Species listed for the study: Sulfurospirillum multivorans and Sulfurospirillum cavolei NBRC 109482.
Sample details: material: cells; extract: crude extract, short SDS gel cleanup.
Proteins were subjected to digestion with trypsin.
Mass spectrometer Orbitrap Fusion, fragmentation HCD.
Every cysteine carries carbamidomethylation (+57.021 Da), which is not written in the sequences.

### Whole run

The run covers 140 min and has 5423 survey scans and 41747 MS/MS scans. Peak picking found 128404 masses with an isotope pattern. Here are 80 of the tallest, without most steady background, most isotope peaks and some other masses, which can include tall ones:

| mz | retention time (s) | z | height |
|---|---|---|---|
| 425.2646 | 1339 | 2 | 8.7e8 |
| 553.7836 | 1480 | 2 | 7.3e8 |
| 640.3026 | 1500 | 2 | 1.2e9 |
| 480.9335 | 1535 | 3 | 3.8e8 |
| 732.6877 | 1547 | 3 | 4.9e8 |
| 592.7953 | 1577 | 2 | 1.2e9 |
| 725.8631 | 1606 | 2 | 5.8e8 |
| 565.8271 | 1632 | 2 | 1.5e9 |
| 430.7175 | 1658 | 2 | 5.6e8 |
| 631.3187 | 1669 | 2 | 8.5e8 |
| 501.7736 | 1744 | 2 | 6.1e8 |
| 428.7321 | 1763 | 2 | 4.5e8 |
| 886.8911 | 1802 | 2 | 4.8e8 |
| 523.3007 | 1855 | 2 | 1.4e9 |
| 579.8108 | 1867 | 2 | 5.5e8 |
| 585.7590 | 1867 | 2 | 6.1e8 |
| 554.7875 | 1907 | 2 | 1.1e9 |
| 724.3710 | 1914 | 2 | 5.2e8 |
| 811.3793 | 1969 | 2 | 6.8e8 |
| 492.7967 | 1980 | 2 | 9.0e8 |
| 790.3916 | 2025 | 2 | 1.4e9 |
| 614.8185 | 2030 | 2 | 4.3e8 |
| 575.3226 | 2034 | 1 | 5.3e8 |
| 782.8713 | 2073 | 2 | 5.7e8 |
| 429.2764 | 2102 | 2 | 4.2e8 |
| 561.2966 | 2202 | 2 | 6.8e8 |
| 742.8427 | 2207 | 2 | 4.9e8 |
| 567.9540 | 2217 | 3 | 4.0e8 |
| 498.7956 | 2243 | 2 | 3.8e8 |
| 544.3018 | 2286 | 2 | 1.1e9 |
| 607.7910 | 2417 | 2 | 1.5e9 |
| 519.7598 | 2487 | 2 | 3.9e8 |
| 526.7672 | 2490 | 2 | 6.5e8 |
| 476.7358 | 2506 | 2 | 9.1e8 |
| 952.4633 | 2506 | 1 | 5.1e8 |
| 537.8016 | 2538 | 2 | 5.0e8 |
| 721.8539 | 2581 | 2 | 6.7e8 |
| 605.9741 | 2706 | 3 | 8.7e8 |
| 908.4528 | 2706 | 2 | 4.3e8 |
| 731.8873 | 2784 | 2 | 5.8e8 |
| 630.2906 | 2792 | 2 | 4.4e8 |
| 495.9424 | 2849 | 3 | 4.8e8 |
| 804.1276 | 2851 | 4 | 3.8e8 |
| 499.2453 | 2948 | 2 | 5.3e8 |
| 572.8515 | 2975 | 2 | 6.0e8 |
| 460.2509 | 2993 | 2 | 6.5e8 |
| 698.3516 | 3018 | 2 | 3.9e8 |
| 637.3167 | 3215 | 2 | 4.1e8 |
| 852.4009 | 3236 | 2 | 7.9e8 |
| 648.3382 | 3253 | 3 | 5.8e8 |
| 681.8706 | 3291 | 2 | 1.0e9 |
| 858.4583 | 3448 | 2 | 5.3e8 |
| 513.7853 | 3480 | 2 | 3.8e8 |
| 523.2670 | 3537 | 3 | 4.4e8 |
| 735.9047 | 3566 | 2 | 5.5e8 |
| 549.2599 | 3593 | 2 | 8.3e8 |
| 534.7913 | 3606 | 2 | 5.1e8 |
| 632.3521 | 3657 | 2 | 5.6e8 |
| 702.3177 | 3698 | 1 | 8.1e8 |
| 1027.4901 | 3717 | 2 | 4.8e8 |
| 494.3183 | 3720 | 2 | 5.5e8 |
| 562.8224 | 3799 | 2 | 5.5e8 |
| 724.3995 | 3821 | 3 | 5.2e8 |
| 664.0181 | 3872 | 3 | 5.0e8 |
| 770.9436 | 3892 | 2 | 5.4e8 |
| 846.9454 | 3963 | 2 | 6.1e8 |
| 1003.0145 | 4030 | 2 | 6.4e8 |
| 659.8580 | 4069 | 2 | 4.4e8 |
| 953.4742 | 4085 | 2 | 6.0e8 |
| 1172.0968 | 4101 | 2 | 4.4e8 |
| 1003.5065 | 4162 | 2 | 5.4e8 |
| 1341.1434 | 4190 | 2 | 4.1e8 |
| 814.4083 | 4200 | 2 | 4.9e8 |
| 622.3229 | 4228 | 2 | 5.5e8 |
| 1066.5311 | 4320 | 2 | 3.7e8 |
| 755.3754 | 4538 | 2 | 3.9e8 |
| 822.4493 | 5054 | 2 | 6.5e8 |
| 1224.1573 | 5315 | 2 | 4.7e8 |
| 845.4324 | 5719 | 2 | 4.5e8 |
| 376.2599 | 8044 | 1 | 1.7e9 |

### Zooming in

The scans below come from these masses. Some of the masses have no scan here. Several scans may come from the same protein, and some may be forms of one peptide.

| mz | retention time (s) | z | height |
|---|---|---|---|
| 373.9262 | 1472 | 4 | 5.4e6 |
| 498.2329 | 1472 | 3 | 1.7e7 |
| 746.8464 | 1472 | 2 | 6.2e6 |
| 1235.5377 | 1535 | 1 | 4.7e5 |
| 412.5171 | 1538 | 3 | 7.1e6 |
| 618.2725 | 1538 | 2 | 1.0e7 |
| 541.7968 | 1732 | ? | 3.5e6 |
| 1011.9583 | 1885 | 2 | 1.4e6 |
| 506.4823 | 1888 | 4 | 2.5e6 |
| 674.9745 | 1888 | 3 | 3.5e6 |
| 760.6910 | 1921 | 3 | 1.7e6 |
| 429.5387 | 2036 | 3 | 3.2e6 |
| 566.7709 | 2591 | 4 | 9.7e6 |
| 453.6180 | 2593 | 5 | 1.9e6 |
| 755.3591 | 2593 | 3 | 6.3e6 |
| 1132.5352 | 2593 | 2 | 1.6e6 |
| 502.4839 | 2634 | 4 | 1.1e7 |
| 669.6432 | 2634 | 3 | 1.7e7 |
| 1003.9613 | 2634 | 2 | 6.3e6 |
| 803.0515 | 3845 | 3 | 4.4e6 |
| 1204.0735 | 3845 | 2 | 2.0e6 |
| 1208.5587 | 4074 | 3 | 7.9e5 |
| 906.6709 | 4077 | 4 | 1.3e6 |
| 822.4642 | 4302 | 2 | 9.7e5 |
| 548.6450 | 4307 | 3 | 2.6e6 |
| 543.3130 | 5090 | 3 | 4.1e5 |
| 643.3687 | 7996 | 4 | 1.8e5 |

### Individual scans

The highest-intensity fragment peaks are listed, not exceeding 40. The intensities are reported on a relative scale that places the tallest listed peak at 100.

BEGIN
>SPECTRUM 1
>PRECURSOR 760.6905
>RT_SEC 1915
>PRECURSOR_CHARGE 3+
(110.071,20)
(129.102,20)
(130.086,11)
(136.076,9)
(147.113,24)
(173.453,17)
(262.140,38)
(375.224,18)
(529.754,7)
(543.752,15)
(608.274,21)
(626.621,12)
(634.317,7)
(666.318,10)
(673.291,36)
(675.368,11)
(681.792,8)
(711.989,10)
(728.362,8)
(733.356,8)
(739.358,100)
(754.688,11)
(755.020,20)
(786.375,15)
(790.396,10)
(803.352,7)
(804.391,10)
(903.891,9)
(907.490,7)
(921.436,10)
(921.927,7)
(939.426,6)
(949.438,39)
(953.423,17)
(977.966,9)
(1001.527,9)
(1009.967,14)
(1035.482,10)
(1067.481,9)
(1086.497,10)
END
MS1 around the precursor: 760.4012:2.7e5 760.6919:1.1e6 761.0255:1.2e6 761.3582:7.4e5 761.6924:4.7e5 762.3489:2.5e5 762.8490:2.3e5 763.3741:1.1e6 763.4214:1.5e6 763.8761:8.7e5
Fragment matches: y1 +K (147.113), y2 +D (262.140), y3 +L (375.224), y6 +SNV (675.368), y7 +D (790.396), y11²⁺ (666.318), y13²⁺ +LY (804.391), b6 (673.291), b7 +L (786.375), b8 +Y (949.438), b9 +H (1086.497), b9²⁺ (543.752), b10²⁺ +E (608.274), b11²⁺ +M[+15.9949] (681.792), b13²⁺ +KD (803.352), b15²⁺ +SN (903.891), b16²⁺ +V (953.423), b17²⁺ +L (1009.967), b18²⁺ +D (1067.481), y1-H2O (129.102), y1-NH3 (130.086), y9-CH4SO (1001.527), y11-CH4SO²⁺ (634.317), p-CH4SO³⁺ (739.358), p-H2O³⁺ (754.688), p-NH3³⁺ (755.020), imm(H) (110.071), imm(Y) (136.076)
Best match: TREGNDLYHEM[+15.9949]KDSNVLDK 99%
Source protein: ATP synthase subunit beta (atpD, A0AA86AK08)

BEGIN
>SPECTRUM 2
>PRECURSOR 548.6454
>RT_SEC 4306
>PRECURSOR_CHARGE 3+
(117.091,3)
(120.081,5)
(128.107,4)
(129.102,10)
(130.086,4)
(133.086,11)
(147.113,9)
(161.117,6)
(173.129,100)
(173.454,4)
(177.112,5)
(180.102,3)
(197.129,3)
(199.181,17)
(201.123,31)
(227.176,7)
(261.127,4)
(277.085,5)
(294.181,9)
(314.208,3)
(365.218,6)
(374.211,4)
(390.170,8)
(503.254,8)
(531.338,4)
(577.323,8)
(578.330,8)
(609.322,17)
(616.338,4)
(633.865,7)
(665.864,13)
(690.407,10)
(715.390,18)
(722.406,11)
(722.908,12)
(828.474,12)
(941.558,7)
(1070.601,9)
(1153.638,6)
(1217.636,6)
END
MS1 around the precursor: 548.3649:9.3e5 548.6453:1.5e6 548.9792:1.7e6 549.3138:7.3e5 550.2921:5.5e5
Fragment matches: y1 +K (147.113), y2 +F (294.181), y3 +A (365.218), y5 +NV (578.330), y6 +H (715.390), y7 +I (828.474), y8 +L (941.558), y9 +E (1070.601), y10 +M[+15.9949] (1217.636), y10²⁺ (609.322), y11²⁺ +I (665.864), y12²⁺ +I (722.406), b2 +TV (201.123), b3 +I (314.208), y1-H2O (129.102), y1-NH3 (130.086), y10-CH4SO (1153.638), y10-CH4SO²⁺ (577.323), y11-CH4SO²⁺ (633.865), y12-CH4SO²⁺ (690.407), a2 (173.129), internal II-CO (199.181), internal II (227.176), internal IM[+15.9949] (261.127), internal M[+15.9949]E (277.085), internal IIM[+15.9949] (374.211), internal IM[+15.9949]E (390.170), internal IIM[+15.9949]E (503.254), imm(F) (120.081), y12²⁺ iso1 (722.908)
Best match: TVIIM[+15.9949]ELIHNVAFK 99%
Source protein: ATP synthase subunit beta (atpD, A0AA86AK08)

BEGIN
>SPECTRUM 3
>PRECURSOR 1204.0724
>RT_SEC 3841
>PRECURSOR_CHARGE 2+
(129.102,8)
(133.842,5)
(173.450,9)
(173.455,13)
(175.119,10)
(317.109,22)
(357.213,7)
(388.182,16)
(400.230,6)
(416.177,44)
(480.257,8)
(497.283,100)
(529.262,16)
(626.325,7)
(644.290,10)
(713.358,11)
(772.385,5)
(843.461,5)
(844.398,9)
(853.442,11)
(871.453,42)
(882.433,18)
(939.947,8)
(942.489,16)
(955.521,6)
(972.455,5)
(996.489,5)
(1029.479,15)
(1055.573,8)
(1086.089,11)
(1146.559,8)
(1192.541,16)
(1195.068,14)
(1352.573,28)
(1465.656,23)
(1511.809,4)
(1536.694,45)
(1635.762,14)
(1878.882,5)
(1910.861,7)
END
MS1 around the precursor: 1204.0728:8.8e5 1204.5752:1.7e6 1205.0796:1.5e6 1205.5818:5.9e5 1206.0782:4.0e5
Fragment matches: y1 +R (175.119), y4 +PGA (400.230), y5 +P (497.283), y6 +E (626.325), y7 +S (713.358), y8 +M (844.398), y9 +Q (972.455), y10 +G (1029.479), y11 +Y (1192.541), y12 +C (1352.573), y13 +L (1465.656), y14 +A (1536.694), y15 +V (1635.762), y16²⁺ +K (882.433), y17 +D (1878.882), y17²⁺ (939.947), y18²⁺ +L (996.489), y21²⁺ +SNV (1146.559), b3 +DSN (317.109), b4 +V (416.177), b5 +L (529.262), b6 +D (644.290), b7 +K (772.385), b8 +V (871.453), b9 +A (942.489), b10 +L (1055.573), b17 (1910.861), y5-NH3 (480.257), b8-H2O (853.442), a4 (388.182), a8 (843.461), p-H2O²⁺ (1195.068), internal LDK (357.213)
Best match: DSNVLDKVALCYGQMSEPPGAR 99%
Source protein: ATP synthase subunit beta (atpD, A0AA86AK08)

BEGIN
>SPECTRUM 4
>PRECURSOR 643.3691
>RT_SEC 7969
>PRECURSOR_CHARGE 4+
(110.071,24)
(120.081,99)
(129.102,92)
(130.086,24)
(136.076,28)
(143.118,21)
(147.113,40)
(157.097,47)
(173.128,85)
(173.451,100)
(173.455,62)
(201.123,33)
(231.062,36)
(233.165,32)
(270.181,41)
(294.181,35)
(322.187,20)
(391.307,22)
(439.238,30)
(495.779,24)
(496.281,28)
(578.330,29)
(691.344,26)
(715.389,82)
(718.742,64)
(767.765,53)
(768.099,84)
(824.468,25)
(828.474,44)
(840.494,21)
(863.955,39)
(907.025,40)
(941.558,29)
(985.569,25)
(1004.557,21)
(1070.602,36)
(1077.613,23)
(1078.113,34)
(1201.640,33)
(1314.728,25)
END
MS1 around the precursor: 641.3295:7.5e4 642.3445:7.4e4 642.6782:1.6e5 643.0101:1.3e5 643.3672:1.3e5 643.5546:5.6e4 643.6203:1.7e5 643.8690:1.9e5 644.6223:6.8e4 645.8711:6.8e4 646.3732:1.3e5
Compared with scan 2, the neutral mass is about 926.53 Da heavier. Recurring here: that scan's y1, y2, y5, y6, y7, y8 and y9.
Fragment matches: y1 +K (147.113), y2 +F (294.181), y5 +NVA (578.330), y6 +H (715.389), y7 +I (828.474), y8 +L (941.558), y9 +E (1070.602), y10 +M (1201.640), y11 +I (1314.728), y16²⁺ (907.025), y21²⁺ (1077.613), y21³⁺ (718.742), y22³⁺ +F (767.765), y24³⁺ +GL (824.468), b2 +VG (157.097), b3 +L (270.181), y1-NH3 (130.086), a2 (129.102), internal TV-CO (173.128), internal TV (201.123), imm(H) (110.071), imm(F) (120.081), y22³⁺ iso1 (768.099), y21²⁺ iso1 (1078.113)
Best match: VGLFGGAGVGKTVIIMELIHNVAFK 99%
Source protein: ATP synthase subunit beta (atpD, A0AA86AK08)

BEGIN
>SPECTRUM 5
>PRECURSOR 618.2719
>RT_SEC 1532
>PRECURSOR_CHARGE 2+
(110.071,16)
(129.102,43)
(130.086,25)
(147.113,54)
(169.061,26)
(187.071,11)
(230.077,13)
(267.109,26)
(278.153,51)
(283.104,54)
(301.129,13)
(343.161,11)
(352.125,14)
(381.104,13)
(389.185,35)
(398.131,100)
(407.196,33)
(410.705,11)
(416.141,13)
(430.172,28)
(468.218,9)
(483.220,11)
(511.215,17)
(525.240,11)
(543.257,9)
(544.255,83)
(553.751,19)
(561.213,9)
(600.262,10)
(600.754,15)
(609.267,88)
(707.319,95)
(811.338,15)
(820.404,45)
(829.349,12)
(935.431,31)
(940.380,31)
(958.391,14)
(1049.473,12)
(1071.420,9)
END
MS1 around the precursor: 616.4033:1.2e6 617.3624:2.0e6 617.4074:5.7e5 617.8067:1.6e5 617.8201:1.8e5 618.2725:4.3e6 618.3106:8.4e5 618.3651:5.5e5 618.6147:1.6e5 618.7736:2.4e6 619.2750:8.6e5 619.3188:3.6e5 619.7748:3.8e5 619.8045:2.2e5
Fragment matches: y1 +K (147.113), y2 +M (278.153), y3 +E (407.196), y4 +H (544.255), y5 +Y (707.319), y6 +L (820.404), y6²⁺ (410.705), y7 +D (935.431), y7²⁺ (468.218), y8 +N (1049.473), y8²⁺ (525.240), y9²⁺ +G (553.751), b2 +EG (187.071), b4 +ND (416.141), b7 +LYH (829.349), b8 +E (958.391), y1-H2O (129.102), y1-NH3 (130.086), y3-H2O (389.185), b2-H2O (169.061), b3-H2O (283.104), b4-H2O (398.131), b5-H2O (511.215), b7-H2O (811.338), b8-H2O (940.380), b9-H2O (1071.420), p-H2O²⁺ (609.267), internal ND (230.077), internal HE (267.109), internal YH (301.129), internal NDL (343.161), internal YHE (430.172), internal LYHE (543.257), internal YHEM (561.213), imm(H) (110.071)
Best match: EGNDLYHEMK 99%
Source protein: ATP synthase subunit beta (atpD, A0AA86AK08)

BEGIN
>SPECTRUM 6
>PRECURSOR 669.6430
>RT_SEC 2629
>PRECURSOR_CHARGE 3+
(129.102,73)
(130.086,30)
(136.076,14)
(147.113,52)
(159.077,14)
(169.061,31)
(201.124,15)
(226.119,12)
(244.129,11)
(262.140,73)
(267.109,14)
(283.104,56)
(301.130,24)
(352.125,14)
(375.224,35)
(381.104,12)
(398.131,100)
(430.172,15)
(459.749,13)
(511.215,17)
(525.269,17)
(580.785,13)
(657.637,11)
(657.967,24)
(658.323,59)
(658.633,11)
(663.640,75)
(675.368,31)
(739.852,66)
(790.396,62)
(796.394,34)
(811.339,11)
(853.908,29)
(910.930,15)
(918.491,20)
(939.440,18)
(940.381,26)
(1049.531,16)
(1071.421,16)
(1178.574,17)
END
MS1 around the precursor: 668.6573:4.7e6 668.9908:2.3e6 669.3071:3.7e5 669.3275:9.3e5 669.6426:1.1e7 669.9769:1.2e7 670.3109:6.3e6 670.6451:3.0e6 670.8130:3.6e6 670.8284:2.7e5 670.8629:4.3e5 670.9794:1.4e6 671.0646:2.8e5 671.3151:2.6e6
Compared with scan 5, the neutral mass is about 771.38 Da heavier. Recurring here: scan 5's y1. Shifted by that mass, divided by the ion's charge: that scan's y2 to 1049.531 (y9 here), y3 to 1178.574 (y10 here), y6²⁺ to 796.394 (y13²⁺ here), y7²⁺ to 853.908 (y14²⁺ here), y8²⁺ to 910.930 (y15²⁺ here).
Fragment matches: y1 +K (147.113), y2 +D (262.140), y3 +L (375.224), y6 +SNV (675.368), y7 +D (790.396), y8 +K (918.491), y8²⁺ (459.749), y9 +M (1049.531), y9²⁺ (525.269), y10 +E (1178.574), y11²⁺ +H (658.323), y12²⁺ +Y (739.852), y13²⁺ +L (796.394), y14²⁺ +D (853.908), y15²⁺ +N (910.930), y16²⁺ +G (939.440), y1-H2O (129.102), y1-NH3 (130.086), y2-H2O (244.129), y10-H2O²⁺ (580.785), b2-H2O (169.061), b3-H2O (283.104), b4-H2O (398.131), b5-H2O (511.215), b7-H2O (811.339), b8-H2O (940.381), b9-H2O (1071.421), a2 (159.077), p-H2O³⁺ (663.640), internal HE (267.109), internal YH (301.130), internal YHE (430.172), imm(Y) (136.076)
Best match: EGNDLYHEMKDSNVLDK 99%
Source protein: ATP synthase subunit beta (atpD, A0AA86AK08)

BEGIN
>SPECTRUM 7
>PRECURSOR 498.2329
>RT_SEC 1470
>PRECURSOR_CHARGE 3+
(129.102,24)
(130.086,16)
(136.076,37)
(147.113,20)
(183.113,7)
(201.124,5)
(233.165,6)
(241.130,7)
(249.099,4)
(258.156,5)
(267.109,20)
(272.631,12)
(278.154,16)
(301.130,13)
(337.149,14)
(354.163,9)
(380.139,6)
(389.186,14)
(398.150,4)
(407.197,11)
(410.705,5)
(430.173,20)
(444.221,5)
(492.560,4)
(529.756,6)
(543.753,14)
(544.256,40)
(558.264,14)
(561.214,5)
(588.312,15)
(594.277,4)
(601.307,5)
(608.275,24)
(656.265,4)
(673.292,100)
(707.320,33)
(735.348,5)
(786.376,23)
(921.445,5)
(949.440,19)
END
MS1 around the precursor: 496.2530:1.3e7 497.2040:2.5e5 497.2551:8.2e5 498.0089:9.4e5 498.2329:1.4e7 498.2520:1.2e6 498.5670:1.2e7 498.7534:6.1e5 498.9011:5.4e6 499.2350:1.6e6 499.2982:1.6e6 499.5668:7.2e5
Compared with scan 5, the neutral mass is about 257.15 Da heavier. The peaks in common include scan 5's y1, y2, y3, y4, y5 and y6²⁺. Shifted by that mass: that scan's b2 to 444.221 (b4 here), b4 to 673.292 (b6 here).
Fragment matches: y1 +K (147.113), y2 +M (278.154), y3 +E (407.197), y4 +H (544.256), y4²⁺ (272.631), y5 +Y (707.320), y5²⁺ (354.163), y6²⁺ +L (410.705), b2 +TR (258.156), b4 +EG (444.221), b5 +N (558.264), b6 +D (673.292), b6²⁺ (337.149), b7 +L (786.376), b8 +Y (949.440), b9²⁺ +H (543.753), b10²⁺ +E (608.275), y1-H2O (129.102), y1-NH3 (130.086), y3-H2O (389.186), b2-NH3 (241.130), b6-NH3 (656.265), a8 (921.445), p-NH3³⁺ (492.560), internal HE-H2O (249.099), internal HE (267.109), internal YH (301.130), internal HEM-H2O (380.139), internal HEM (398.150), internal YHE (430.173), internal YHEM (561.214), imm(Y) (136.076)
Best match: TREGNDLYHEMK 99%
Source protein: ATP synthase subunit beta (atpD, A0AA86AK08)

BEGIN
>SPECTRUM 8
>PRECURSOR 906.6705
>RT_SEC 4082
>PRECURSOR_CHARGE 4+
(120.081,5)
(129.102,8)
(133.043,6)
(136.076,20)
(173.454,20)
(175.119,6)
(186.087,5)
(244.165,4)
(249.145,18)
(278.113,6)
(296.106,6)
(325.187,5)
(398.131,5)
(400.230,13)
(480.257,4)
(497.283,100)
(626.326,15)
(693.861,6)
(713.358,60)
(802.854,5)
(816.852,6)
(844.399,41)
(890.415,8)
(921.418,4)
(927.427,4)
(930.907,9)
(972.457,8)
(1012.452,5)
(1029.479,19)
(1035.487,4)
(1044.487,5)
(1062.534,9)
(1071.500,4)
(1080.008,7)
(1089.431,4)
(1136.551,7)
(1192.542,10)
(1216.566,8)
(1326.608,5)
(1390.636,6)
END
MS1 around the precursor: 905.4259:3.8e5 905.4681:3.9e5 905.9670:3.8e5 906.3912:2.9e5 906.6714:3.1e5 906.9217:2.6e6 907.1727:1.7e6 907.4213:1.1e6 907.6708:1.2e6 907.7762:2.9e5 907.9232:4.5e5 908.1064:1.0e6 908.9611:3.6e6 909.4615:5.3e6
Relative to scan 3, the neutral mass is about 1216.52 Da heavier. Recurring here: scan 3's y4, y5, y6, y7, y8, y9, y10 and y11.
Fragment matches: y1 +R (175.119), y4 +PGA (400.230), y5 +P (497.283), y5²⁺ (249.145), y6 +E (626.326), y7 +S (713.358), y8 +M (844.399), y9 +Q (972.457), y10 +G (1029.479), y11 +Y (1192.542), b9 (1089.431), b14²⁺ (816.852), b16²⁺ +LD (930.907), b18²⁺ +KV (1044.487), b19²⁺ +A (1080.008), b20²⁺ +L (1136.551), b21²⁺ +C (1216.566), b23²⁺ +YG (1326.608), b24²⁺ +Q (1390.636), b24³⁺ (927.427), y5-NH3 (480.257), y10-NH3 (1012.452), b4-H2O (398.131), b18-H2O²⁺ (1035.487), b19-NH3²⁺ (1071.500), internal GQ (186.087), imm(C(cam)) (133.043), imm(Y) (136.076)
Best match: EGNDLYHEMKDSNVLDKVALCYGQMSEPPGAR 90%
Source protein: ATP synthase subunit beta (atpD, A0AA86AK08)

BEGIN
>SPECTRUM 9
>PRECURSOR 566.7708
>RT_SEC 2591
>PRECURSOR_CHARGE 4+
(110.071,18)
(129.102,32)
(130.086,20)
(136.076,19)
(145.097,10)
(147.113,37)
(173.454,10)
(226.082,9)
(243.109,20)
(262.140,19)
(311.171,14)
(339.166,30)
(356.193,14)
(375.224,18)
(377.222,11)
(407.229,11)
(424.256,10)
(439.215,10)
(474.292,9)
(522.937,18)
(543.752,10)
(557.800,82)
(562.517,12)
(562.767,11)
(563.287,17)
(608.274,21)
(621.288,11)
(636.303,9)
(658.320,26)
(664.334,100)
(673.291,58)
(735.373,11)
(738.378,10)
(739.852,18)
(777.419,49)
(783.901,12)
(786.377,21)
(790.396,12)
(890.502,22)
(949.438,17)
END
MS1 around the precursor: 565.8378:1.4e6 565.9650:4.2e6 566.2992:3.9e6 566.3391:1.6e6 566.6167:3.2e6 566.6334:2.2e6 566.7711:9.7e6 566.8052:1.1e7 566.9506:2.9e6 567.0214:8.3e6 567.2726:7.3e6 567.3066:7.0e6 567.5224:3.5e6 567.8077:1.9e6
Compared with scan 1, this peptide measures about 16.00 Da lighter. Recurring here: that scan's b7, b8, b9²⁺, b10²⁺, y1, y2, y3 and y7. Moved by the same mass, divided by the ion's charge: scan 1's y11²⁺ to 658.320.
Fragment matches: y1 +K (147.113), y2 +D (262.140), y3 +L (375.224), y4 +V (474.292), y7 +DSN (790.396), y11²⁺ (658.320), y11³⁺ (439.215), y12²⁺ +Y (739.852), b6 (673.291), b7 +L (786.377), b8 +Y (949.438), b9²⁺ +H (543.752), b10²⁺ +E (608.274), y1-H2O (129.102), y1-NH3 (130.086), p-NH3⁴⁺ (562.517), imm(H) (110.071), imm(Y) (136.076), p-NH3⁴⁺ iso1 (562.767)
Best match: TREGNDLYHEMKDSNVLDK 99%
Source protein: ATP synthase subunit beta (atpD, A0AA86AK08)

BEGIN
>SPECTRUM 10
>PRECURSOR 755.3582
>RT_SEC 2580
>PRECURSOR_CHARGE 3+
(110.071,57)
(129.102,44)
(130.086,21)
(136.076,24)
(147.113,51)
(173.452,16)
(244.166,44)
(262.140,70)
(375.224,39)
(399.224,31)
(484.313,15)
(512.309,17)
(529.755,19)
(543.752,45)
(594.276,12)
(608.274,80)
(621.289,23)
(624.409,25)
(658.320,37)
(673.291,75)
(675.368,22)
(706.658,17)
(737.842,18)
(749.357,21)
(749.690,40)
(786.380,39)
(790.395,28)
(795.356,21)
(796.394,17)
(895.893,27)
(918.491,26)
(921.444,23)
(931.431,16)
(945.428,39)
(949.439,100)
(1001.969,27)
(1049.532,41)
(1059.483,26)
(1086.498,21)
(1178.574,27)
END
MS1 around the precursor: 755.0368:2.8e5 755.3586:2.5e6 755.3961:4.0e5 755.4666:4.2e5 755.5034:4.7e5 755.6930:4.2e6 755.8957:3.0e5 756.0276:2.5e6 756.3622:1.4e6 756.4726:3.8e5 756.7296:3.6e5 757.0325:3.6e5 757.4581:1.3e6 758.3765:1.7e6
The same neutral mass as scan 9, in a different charge state and at about the same time. Shared peaks include that scan's b8, b9²⁺, b10²⁺, y1, y2, y3, y7 and y11²⁺.
Fragment matches: y1 +K (147.113), y2 +D (262.140), y3 +L (375.224), y6 +SNV (675.368), y7 +D (790.395), y8 +K (918.491), y9 +M (1049.532), y10 +E (1178.574), y11²⁺ +H (658.320), y13²⁺ +LY (796.394), b6 (673.291), b7 +L (786.380), b8 +Y (949.439), b9 +H (1086.498), b9²⁺ (543.752), b10²⁺ +E (608.274), b12²⁺ +MK (737.842), b13²⁺ +D (795.356), b15²⁺ +SN (895.893), b16²⁺ +V (945.428), b17²⁺ +L (1001.969), b18²⁺ +D (1059.483), y1-H2O (129.102), y1-NH3 (130.086), b8-H2O (931.431), a8 (921.444), p-H2O³⁺ (749.357), p-NH3³⁺ (749.690), imm(H) (110.071), imm(Y) (136.076)
Best match: TREGNDLYHEMKDSNVLDK 99%
Source protein: ATP synthase subunit beta (atpD, A0AA86AK08)

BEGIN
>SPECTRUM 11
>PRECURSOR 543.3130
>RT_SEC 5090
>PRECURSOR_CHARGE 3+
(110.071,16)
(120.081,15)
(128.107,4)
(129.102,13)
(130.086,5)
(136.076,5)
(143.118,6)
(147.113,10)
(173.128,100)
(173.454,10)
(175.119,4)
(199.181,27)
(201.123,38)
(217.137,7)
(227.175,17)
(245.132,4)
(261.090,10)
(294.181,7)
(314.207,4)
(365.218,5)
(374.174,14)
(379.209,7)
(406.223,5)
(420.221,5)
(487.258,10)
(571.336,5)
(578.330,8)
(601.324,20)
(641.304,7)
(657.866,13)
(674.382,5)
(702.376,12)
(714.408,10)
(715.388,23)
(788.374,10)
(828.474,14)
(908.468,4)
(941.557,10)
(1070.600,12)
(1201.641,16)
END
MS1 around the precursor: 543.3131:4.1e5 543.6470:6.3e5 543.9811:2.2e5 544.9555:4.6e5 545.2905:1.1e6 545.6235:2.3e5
Compared with scan 2, the neutral mass is about 16.00 Da lighter. The peaks in common include that scan's y1, y2, y3, y5, y6, y7, y8 and y9. Shifted by that mass, divided by the ion's charge: scan 2's y10 to 1201.641, y10²⁺ to 601.324, y11²⁺ to 657.866, y12²⁺ to 714.408.
Fragment matches: y1 +K (147.113), y2 +F (294.181), y3 +A (365.218), y5 +NV (578.330), y6 +H (715.388), y7 +I (828.474), y8 +L (941.557), y9 +E (1070.600), y10 +M (1201.641), y10²⁺ (601.324), y11²⁺ +I (657.866), y12²⁺ +I (714.408), b2 +TV (201.123), b3 +I (314.207), y1-H2O (129.102), y1-NH3 (130.086), y7-NH3²⁺ (406.223), a2 (173.128), internal II-CO (199.181), internal IM-CO (217.137), internal II (227.175), internal IM (245.132), internal ME (261.090), internal IME (374.174), internal IIME (487.258), imm(H) (110.071), imm(F) (120.081)
Best match: TVIIMELIHNVAFK 99%
Source protein: ATP synthase subunit beta (atpD, A0AA86AK08)

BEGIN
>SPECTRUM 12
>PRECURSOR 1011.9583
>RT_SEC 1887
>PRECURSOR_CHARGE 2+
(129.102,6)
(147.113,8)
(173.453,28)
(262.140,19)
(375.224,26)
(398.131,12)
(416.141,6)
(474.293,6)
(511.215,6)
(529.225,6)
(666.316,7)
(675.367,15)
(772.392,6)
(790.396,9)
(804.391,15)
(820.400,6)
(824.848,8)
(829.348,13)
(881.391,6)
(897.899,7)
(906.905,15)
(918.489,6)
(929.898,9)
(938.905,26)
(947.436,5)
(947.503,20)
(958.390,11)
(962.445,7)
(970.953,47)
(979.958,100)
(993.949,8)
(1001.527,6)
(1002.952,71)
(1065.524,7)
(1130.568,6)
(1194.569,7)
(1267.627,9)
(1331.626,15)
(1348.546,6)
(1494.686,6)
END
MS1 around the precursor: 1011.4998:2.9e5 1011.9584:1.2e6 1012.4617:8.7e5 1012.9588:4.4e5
Relative to scan 6, the neutral mass is about 15.99 Da heavier. The peaks in common include that scan's y1, y2, y3, y6, y7 and y8. Moved by the same mass, divided by the ion's charge: that scan's y9 to 1065.524, y10 to 1194.569, y11²⁺ to 666.316, y13²⁺ to 804.391, y16²⁺ to 947.436.
Fragment matches: y1 +K (147.113), y2 +D (262.140), y3 +L (375.224), y4 +V (474.293), y6 +SN (675.367), y7 +D (790.396), y8 +K (918.489), y9 +M[+15.9949] (1065.524), y10 +E (1194.569), y11 +H (1331.626), y11²⁺ (666.316), y12 +Y (1494.686), y13²⁺ +L (804.391), y16²⁺ +GND (947.436), b4 (416.141), b5 +L (529.225), b7 +YH (829.348), b8 +E (958.390), b11 +M[+15.9949]KD (1348.546), b14²⁺ +SNV (824.848), b15²⁺ +L (881.391), b16²⁺ +D (938.905), y1-H2O (129.102), y9-CH4SO (1001.527), y10-CH4SO (1130.568), y11-CH4SO (1267.627), y13-CH4SO²⁺ (772.392), b4-H2O (398.131), b5-H2O (511.215), b16-H2O²⁺ (929.898), p-CH4SO²⁺ (979.958), p-H2O²⁺ (1002.952)
Best match: EGNDLYHEM[+15.9949]KDSNVLDK 99%
Source protein: ATP synthase subunit beta (atpD, A0AA86AK08)

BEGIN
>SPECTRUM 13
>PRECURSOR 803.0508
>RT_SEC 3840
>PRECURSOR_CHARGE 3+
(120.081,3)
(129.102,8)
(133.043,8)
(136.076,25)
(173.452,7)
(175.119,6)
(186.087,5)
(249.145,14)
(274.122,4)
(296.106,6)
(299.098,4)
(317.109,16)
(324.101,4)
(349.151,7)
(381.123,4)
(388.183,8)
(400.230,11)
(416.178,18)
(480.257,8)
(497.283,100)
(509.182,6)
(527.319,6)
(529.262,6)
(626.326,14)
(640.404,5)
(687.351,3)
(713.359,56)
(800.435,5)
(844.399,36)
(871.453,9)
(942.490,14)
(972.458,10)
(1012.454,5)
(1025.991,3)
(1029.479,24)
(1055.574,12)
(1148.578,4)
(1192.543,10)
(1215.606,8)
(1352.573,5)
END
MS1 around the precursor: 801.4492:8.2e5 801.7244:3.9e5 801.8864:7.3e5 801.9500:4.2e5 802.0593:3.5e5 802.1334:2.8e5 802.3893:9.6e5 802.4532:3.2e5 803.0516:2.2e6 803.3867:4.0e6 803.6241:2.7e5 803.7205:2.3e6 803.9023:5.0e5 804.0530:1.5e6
Same neutral mass as scan 3, in a different charge state and at about the same time. Shared peaks include that scan's y5, y6, y7, y8, y9, y10, y11 and y12.
Fragment matches: y1 +R (175.119), y4 +PGA (400.230), y5 +P (497.283), y5²⁺ (249.145), y6 +E (626.326), y7 +S (713.359), y8 +M (844.399), y9 +Q (972.458), y10 +G (1029.479), y11 +Y (1192.543), y12 +C (1352.573), b3 +DSN (317.109), b4 +V (416.178), b5 +L (529.262), b8 +DKV (871.453), b9 +A (942.490), b10 +L (1055.574), b11 +C (1215.606), y5-NH3 (480.257), y10-NH3 (1012.454), b3-H2O (299.098), a4 (388.183), internal GQ (186.087), internal LC (274.122), internal CY-CO (296.106), internal CY (324.101), internal YGQ (349.151), internal CYG (381.123), internal CYGQ (509.182), imm(C(cam)) (133.043), imm(Y) (136.076)
Best match: DSNVLDKVALCYGQMSEPPGAR 99%
Source protein: ATP synthase subunit beta (atpD, A0AA86AK08)

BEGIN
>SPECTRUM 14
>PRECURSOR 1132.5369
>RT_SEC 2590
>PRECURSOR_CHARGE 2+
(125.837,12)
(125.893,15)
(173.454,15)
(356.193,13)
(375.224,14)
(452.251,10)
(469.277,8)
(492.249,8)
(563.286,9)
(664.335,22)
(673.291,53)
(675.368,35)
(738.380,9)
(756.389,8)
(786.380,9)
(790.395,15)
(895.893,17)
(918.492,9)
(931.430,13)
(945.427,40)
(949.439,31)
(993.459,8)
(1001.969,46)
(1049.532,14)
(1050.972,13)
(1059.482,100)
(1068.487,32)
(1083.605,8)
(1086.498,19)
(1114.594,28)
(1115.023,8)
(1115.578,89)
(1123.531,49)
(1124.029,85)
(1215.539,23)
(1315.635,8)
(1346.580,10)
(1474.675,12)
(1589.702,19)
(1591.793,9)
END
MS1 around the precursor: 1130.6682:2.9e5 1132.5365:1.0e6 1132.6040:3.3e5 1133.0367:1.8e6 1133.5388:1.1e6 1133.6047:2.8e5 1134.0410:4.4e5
The same neutral mass as scan 9, in a different charge state and at about the same time. Shared peaks include that scan's b6, b7, b8, y3 and y7.
Fragment matches: y3 +LDK (375.224), y6 +SNV (675.368), y7 +D (790.395), y8 +K (918.492), y9 +M (1049.532), y11 +HE (1315.635), y13 +LY (1591.793), b6 (673.291), b7 +L (786.380), b8 +Y (949.439), b9 +H (1086.498), b10 +E (1215.539), b11 +M (1346.580), b12 +K (1474.675), b13 +D (1589.702), b15²⁺ +SN (895.893), b16²⁺ +V (945.427), b17²⁺ +L (1001.969), b18²⁺ +D (1059.482), b8-H2O (931.430), b9-H2O (1068.487), b17-NH3²⁺ (993.459), b18-NH3²⁺ (1050.972), p-H2O²⁺ (1123.531), p-NH3²⁺ (1124.029)
Best match: TREGNDLYHEMKDSNVLDK 99%
Source protein: ATP synthase subunit beta (atpD, A0AA86AK08)

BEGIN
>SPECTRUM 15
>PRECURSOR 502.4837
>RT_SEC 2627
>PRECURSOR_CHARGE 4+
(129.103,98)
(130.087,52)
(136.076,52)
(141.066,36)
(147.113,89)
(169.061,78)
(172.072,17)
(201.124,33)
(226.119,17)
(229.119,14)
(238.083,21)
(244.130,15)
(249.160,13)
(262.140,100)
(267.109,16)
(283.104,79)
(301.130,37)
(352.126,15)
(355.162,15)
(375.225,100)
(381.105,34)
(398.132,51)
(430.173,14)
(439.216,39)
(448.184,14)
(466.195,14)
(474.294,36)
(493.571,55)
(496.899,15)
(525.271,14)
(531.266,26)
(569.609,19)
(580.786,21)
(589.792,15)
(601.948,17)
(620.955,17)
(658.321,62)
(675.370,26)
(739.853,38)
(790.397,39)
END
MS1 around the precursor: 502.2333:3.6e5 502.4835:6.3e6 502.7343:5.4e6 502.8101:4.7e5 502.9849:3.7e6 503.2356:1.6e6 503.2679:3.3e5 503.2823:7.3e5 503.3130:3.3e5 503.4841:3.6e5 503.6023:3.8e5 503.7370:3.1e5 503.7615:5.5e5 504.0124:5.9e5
Same neutral mass as scan 6, in a different charge state and at about the same time. Recurring here: scan 6's y1, y2, y3, y6, y7, y9²⁺, y11²⁺ and y12²⁺.
Fragment matches: y1 +K (147.113), y2 +D (262.140), y3 +L (375.225), y4 +V (474.294), y6 +SN (675.370), y7 +D (790.397), y9²⁺ +MK (525.271), y10²⁺ +E (589.792), y11²⁺ +H (658.321), y11³⁺ (439.216), y12²⁺ +Y (739.853), y12³⁺ (493.571), y13³⁺ +L (531.266), y14³⁺ +D (569.609), y1-H2O (129.103), y1-NH3 (130.087), y2-H2O (244.130), y10-H2O²⁺ (580.786), b2-H2O (169.061), b3-H2O (283.104), b4-H2O (398.132), internal GN (172.072), internal DL-CO (201.124), internal DL (229.119), internal HE (267.109), internal YH (301.130), internal YHE (430.173), imm(Y) (136.076)
Best match: EGNDLYHEMKDSNVLDK 99%
Source protein: ATP synthase subunit beta (atpD, A0AA86AK08)

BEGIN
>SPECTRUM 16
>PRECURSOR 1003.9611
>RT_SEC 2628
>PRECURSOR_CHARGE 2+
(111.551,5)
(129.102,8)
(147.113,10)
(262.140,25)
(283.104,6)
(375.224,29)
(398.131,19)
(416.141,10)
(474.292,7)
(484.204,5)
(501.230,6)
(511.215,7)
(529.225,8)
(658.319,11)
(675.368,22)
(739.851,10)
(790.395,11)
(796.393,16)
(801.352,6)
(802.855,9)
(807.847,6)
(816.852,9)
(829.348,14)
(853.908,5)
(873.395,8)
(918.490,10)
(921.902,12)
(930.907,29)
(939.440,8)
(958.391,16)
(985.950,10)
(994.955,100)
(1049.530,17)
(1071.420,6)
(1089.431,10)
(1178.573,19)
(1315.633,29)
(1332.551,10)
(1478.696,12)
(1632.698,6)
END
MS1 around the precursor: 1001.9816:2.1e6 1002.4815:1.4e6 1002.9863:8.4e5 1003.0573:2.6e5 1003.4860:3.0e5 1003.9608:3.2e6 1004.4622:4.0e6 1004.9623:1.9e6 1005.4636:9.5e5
The same neutral mass as scan 6, in a different charge state and at about the same time. Recurring here: that scan's y8, y9, y10, y11²⁺, y12²⁺, y13²⁺, y14²⁺ and y16²⁺.
Fragment matches: y1 +K (147.113), y2 +D (262.140), y3 +L (375.224), y4 +V (474.292), y6 +SN (675.368), y7 +D (790.395), y8 +K (918.490), y9 +M (1049.530), y10 +E (1178.573), y11 +H (1315.633), y11²⁺ (658.319), y12 +Y (1478.696), y12²⁺ (739.851), y13²⁺ +L (796.393), y14²⁺ +D (853.908), y16²⁺ +GN (939.440), b4 (416.141), b5 +L (529.225), b7 +YH (829.348), b8 +E (958.391), b9 +M (1089.431), b11 +KD (1332.551), b14 +SNV (1632.698), b14²⁺ (816.852), b15²⁺ +L (873.395), b16²⁺ +D (930.907), y1-H2O (129.102), b3-H2O (283.104), b4-H2O (398.131), b5-H2O (511.215), b9-H2O (1071.420), b14-H2O²⁺ (807.847), b16-H2O²⁺ (921.902), a5 (501.230), a7 (801.352), p-H2O²⁺ (994.955)
Best match: EGNDLYHEMKDSNVLDK 99%
Source protein: ATP synthase subunit beta (atpD, A0AA86AK08)

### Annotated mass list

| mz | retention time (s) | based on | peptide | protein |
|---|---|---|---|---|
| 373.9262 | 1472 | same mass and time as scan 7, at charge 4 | TREGNDLYHEMK | atpD |
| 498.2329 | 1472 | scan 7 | TREGNDLYHEMK | atpD |
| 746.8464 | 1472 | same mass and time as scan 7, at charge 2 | TREGNDLYHEMK | atpD |
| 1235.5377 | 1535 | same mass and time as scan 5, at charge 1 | EGNDLYHEMK | atpD |
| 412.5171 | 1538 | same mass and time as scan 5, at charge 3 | EGNDLYHEMK | atpD |
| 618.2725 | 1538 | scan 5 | EGNDLYHEMK | atpD |
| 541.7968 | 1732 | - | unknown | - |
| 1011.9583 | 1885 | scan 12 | EGNDLYHEM[+15.9949]KDSNVLDK | atpD |
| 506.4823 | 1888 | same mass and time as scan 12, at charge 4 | EGNDLYHEM[+15.9949]KDSNVLDK | atpD |
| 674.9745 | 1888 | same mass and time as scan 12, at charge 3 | EGNDLYHEM[+15.9949]KDSNVLDK | atpD |
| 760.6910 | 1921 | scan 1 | TREGNDLYHEM[+15.9949]KDSNVLDK | atpD |
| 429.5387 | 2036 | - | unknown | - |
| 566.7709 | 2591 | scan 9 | TREGNDLYHEMKDSNVLDK | atpD |
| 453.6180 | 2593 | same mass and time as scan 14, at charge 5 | TREGNDLYHEMKDSNVLDK | atpD |
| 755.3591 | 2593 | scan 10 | TREGNDLYHEMKDSNVLDK | atpD |
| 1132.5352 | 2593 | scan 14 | TREGNDLYHEMKDSNVLDK | atpD |
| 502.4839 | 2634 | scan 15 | EGNDLYHEMKDSNVLDK | atpD |
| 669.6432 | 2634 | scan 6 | EGNDLYHEMKDSNVLDK | atpD |
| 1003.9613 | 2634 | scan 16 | EGNDLYHEMKDSNVLDK | atpD |
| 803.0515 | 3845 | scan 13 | DSNVLDKVALCYGQMSEPPGAR | atpD |
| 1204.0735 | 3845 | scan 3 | DSNVLDKVALCYGQMSEPPGAR | atpD |
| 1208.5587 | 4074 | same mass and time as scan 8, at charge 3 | EGNDLYHEMKDSNVLDKVALCYGQMSEPPGAR | atpD |
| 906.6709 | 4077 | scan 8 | EGNDLYHEMKDSNVLDKVALCYGQMSEPPGAR | atpD |
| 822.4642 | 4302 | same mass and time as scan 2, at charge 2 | TVIIM[+15.9949]ELIHNVAFK | atpD |
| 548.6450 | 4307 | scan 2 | TVIIM[+15.9949]ELIHNVAFK | atpD |
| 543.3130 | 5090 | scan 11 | TVIIMELIHNVAFK | atpD |
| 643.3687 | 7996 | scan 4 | VGLFGGAGVGKTVIIMELIHNVAFK | atpD |

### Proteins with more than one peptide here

- Scans 1, 2, 3, 4, 5, 6, 7, 8, 9, 10, 11, 12, 13, 14, 15 and 16: 8 peptides of ATP synthase subunit beta (atpD, A0AA86AK08). These scans cover residues 148-172 and 186-219 of its 465 residues.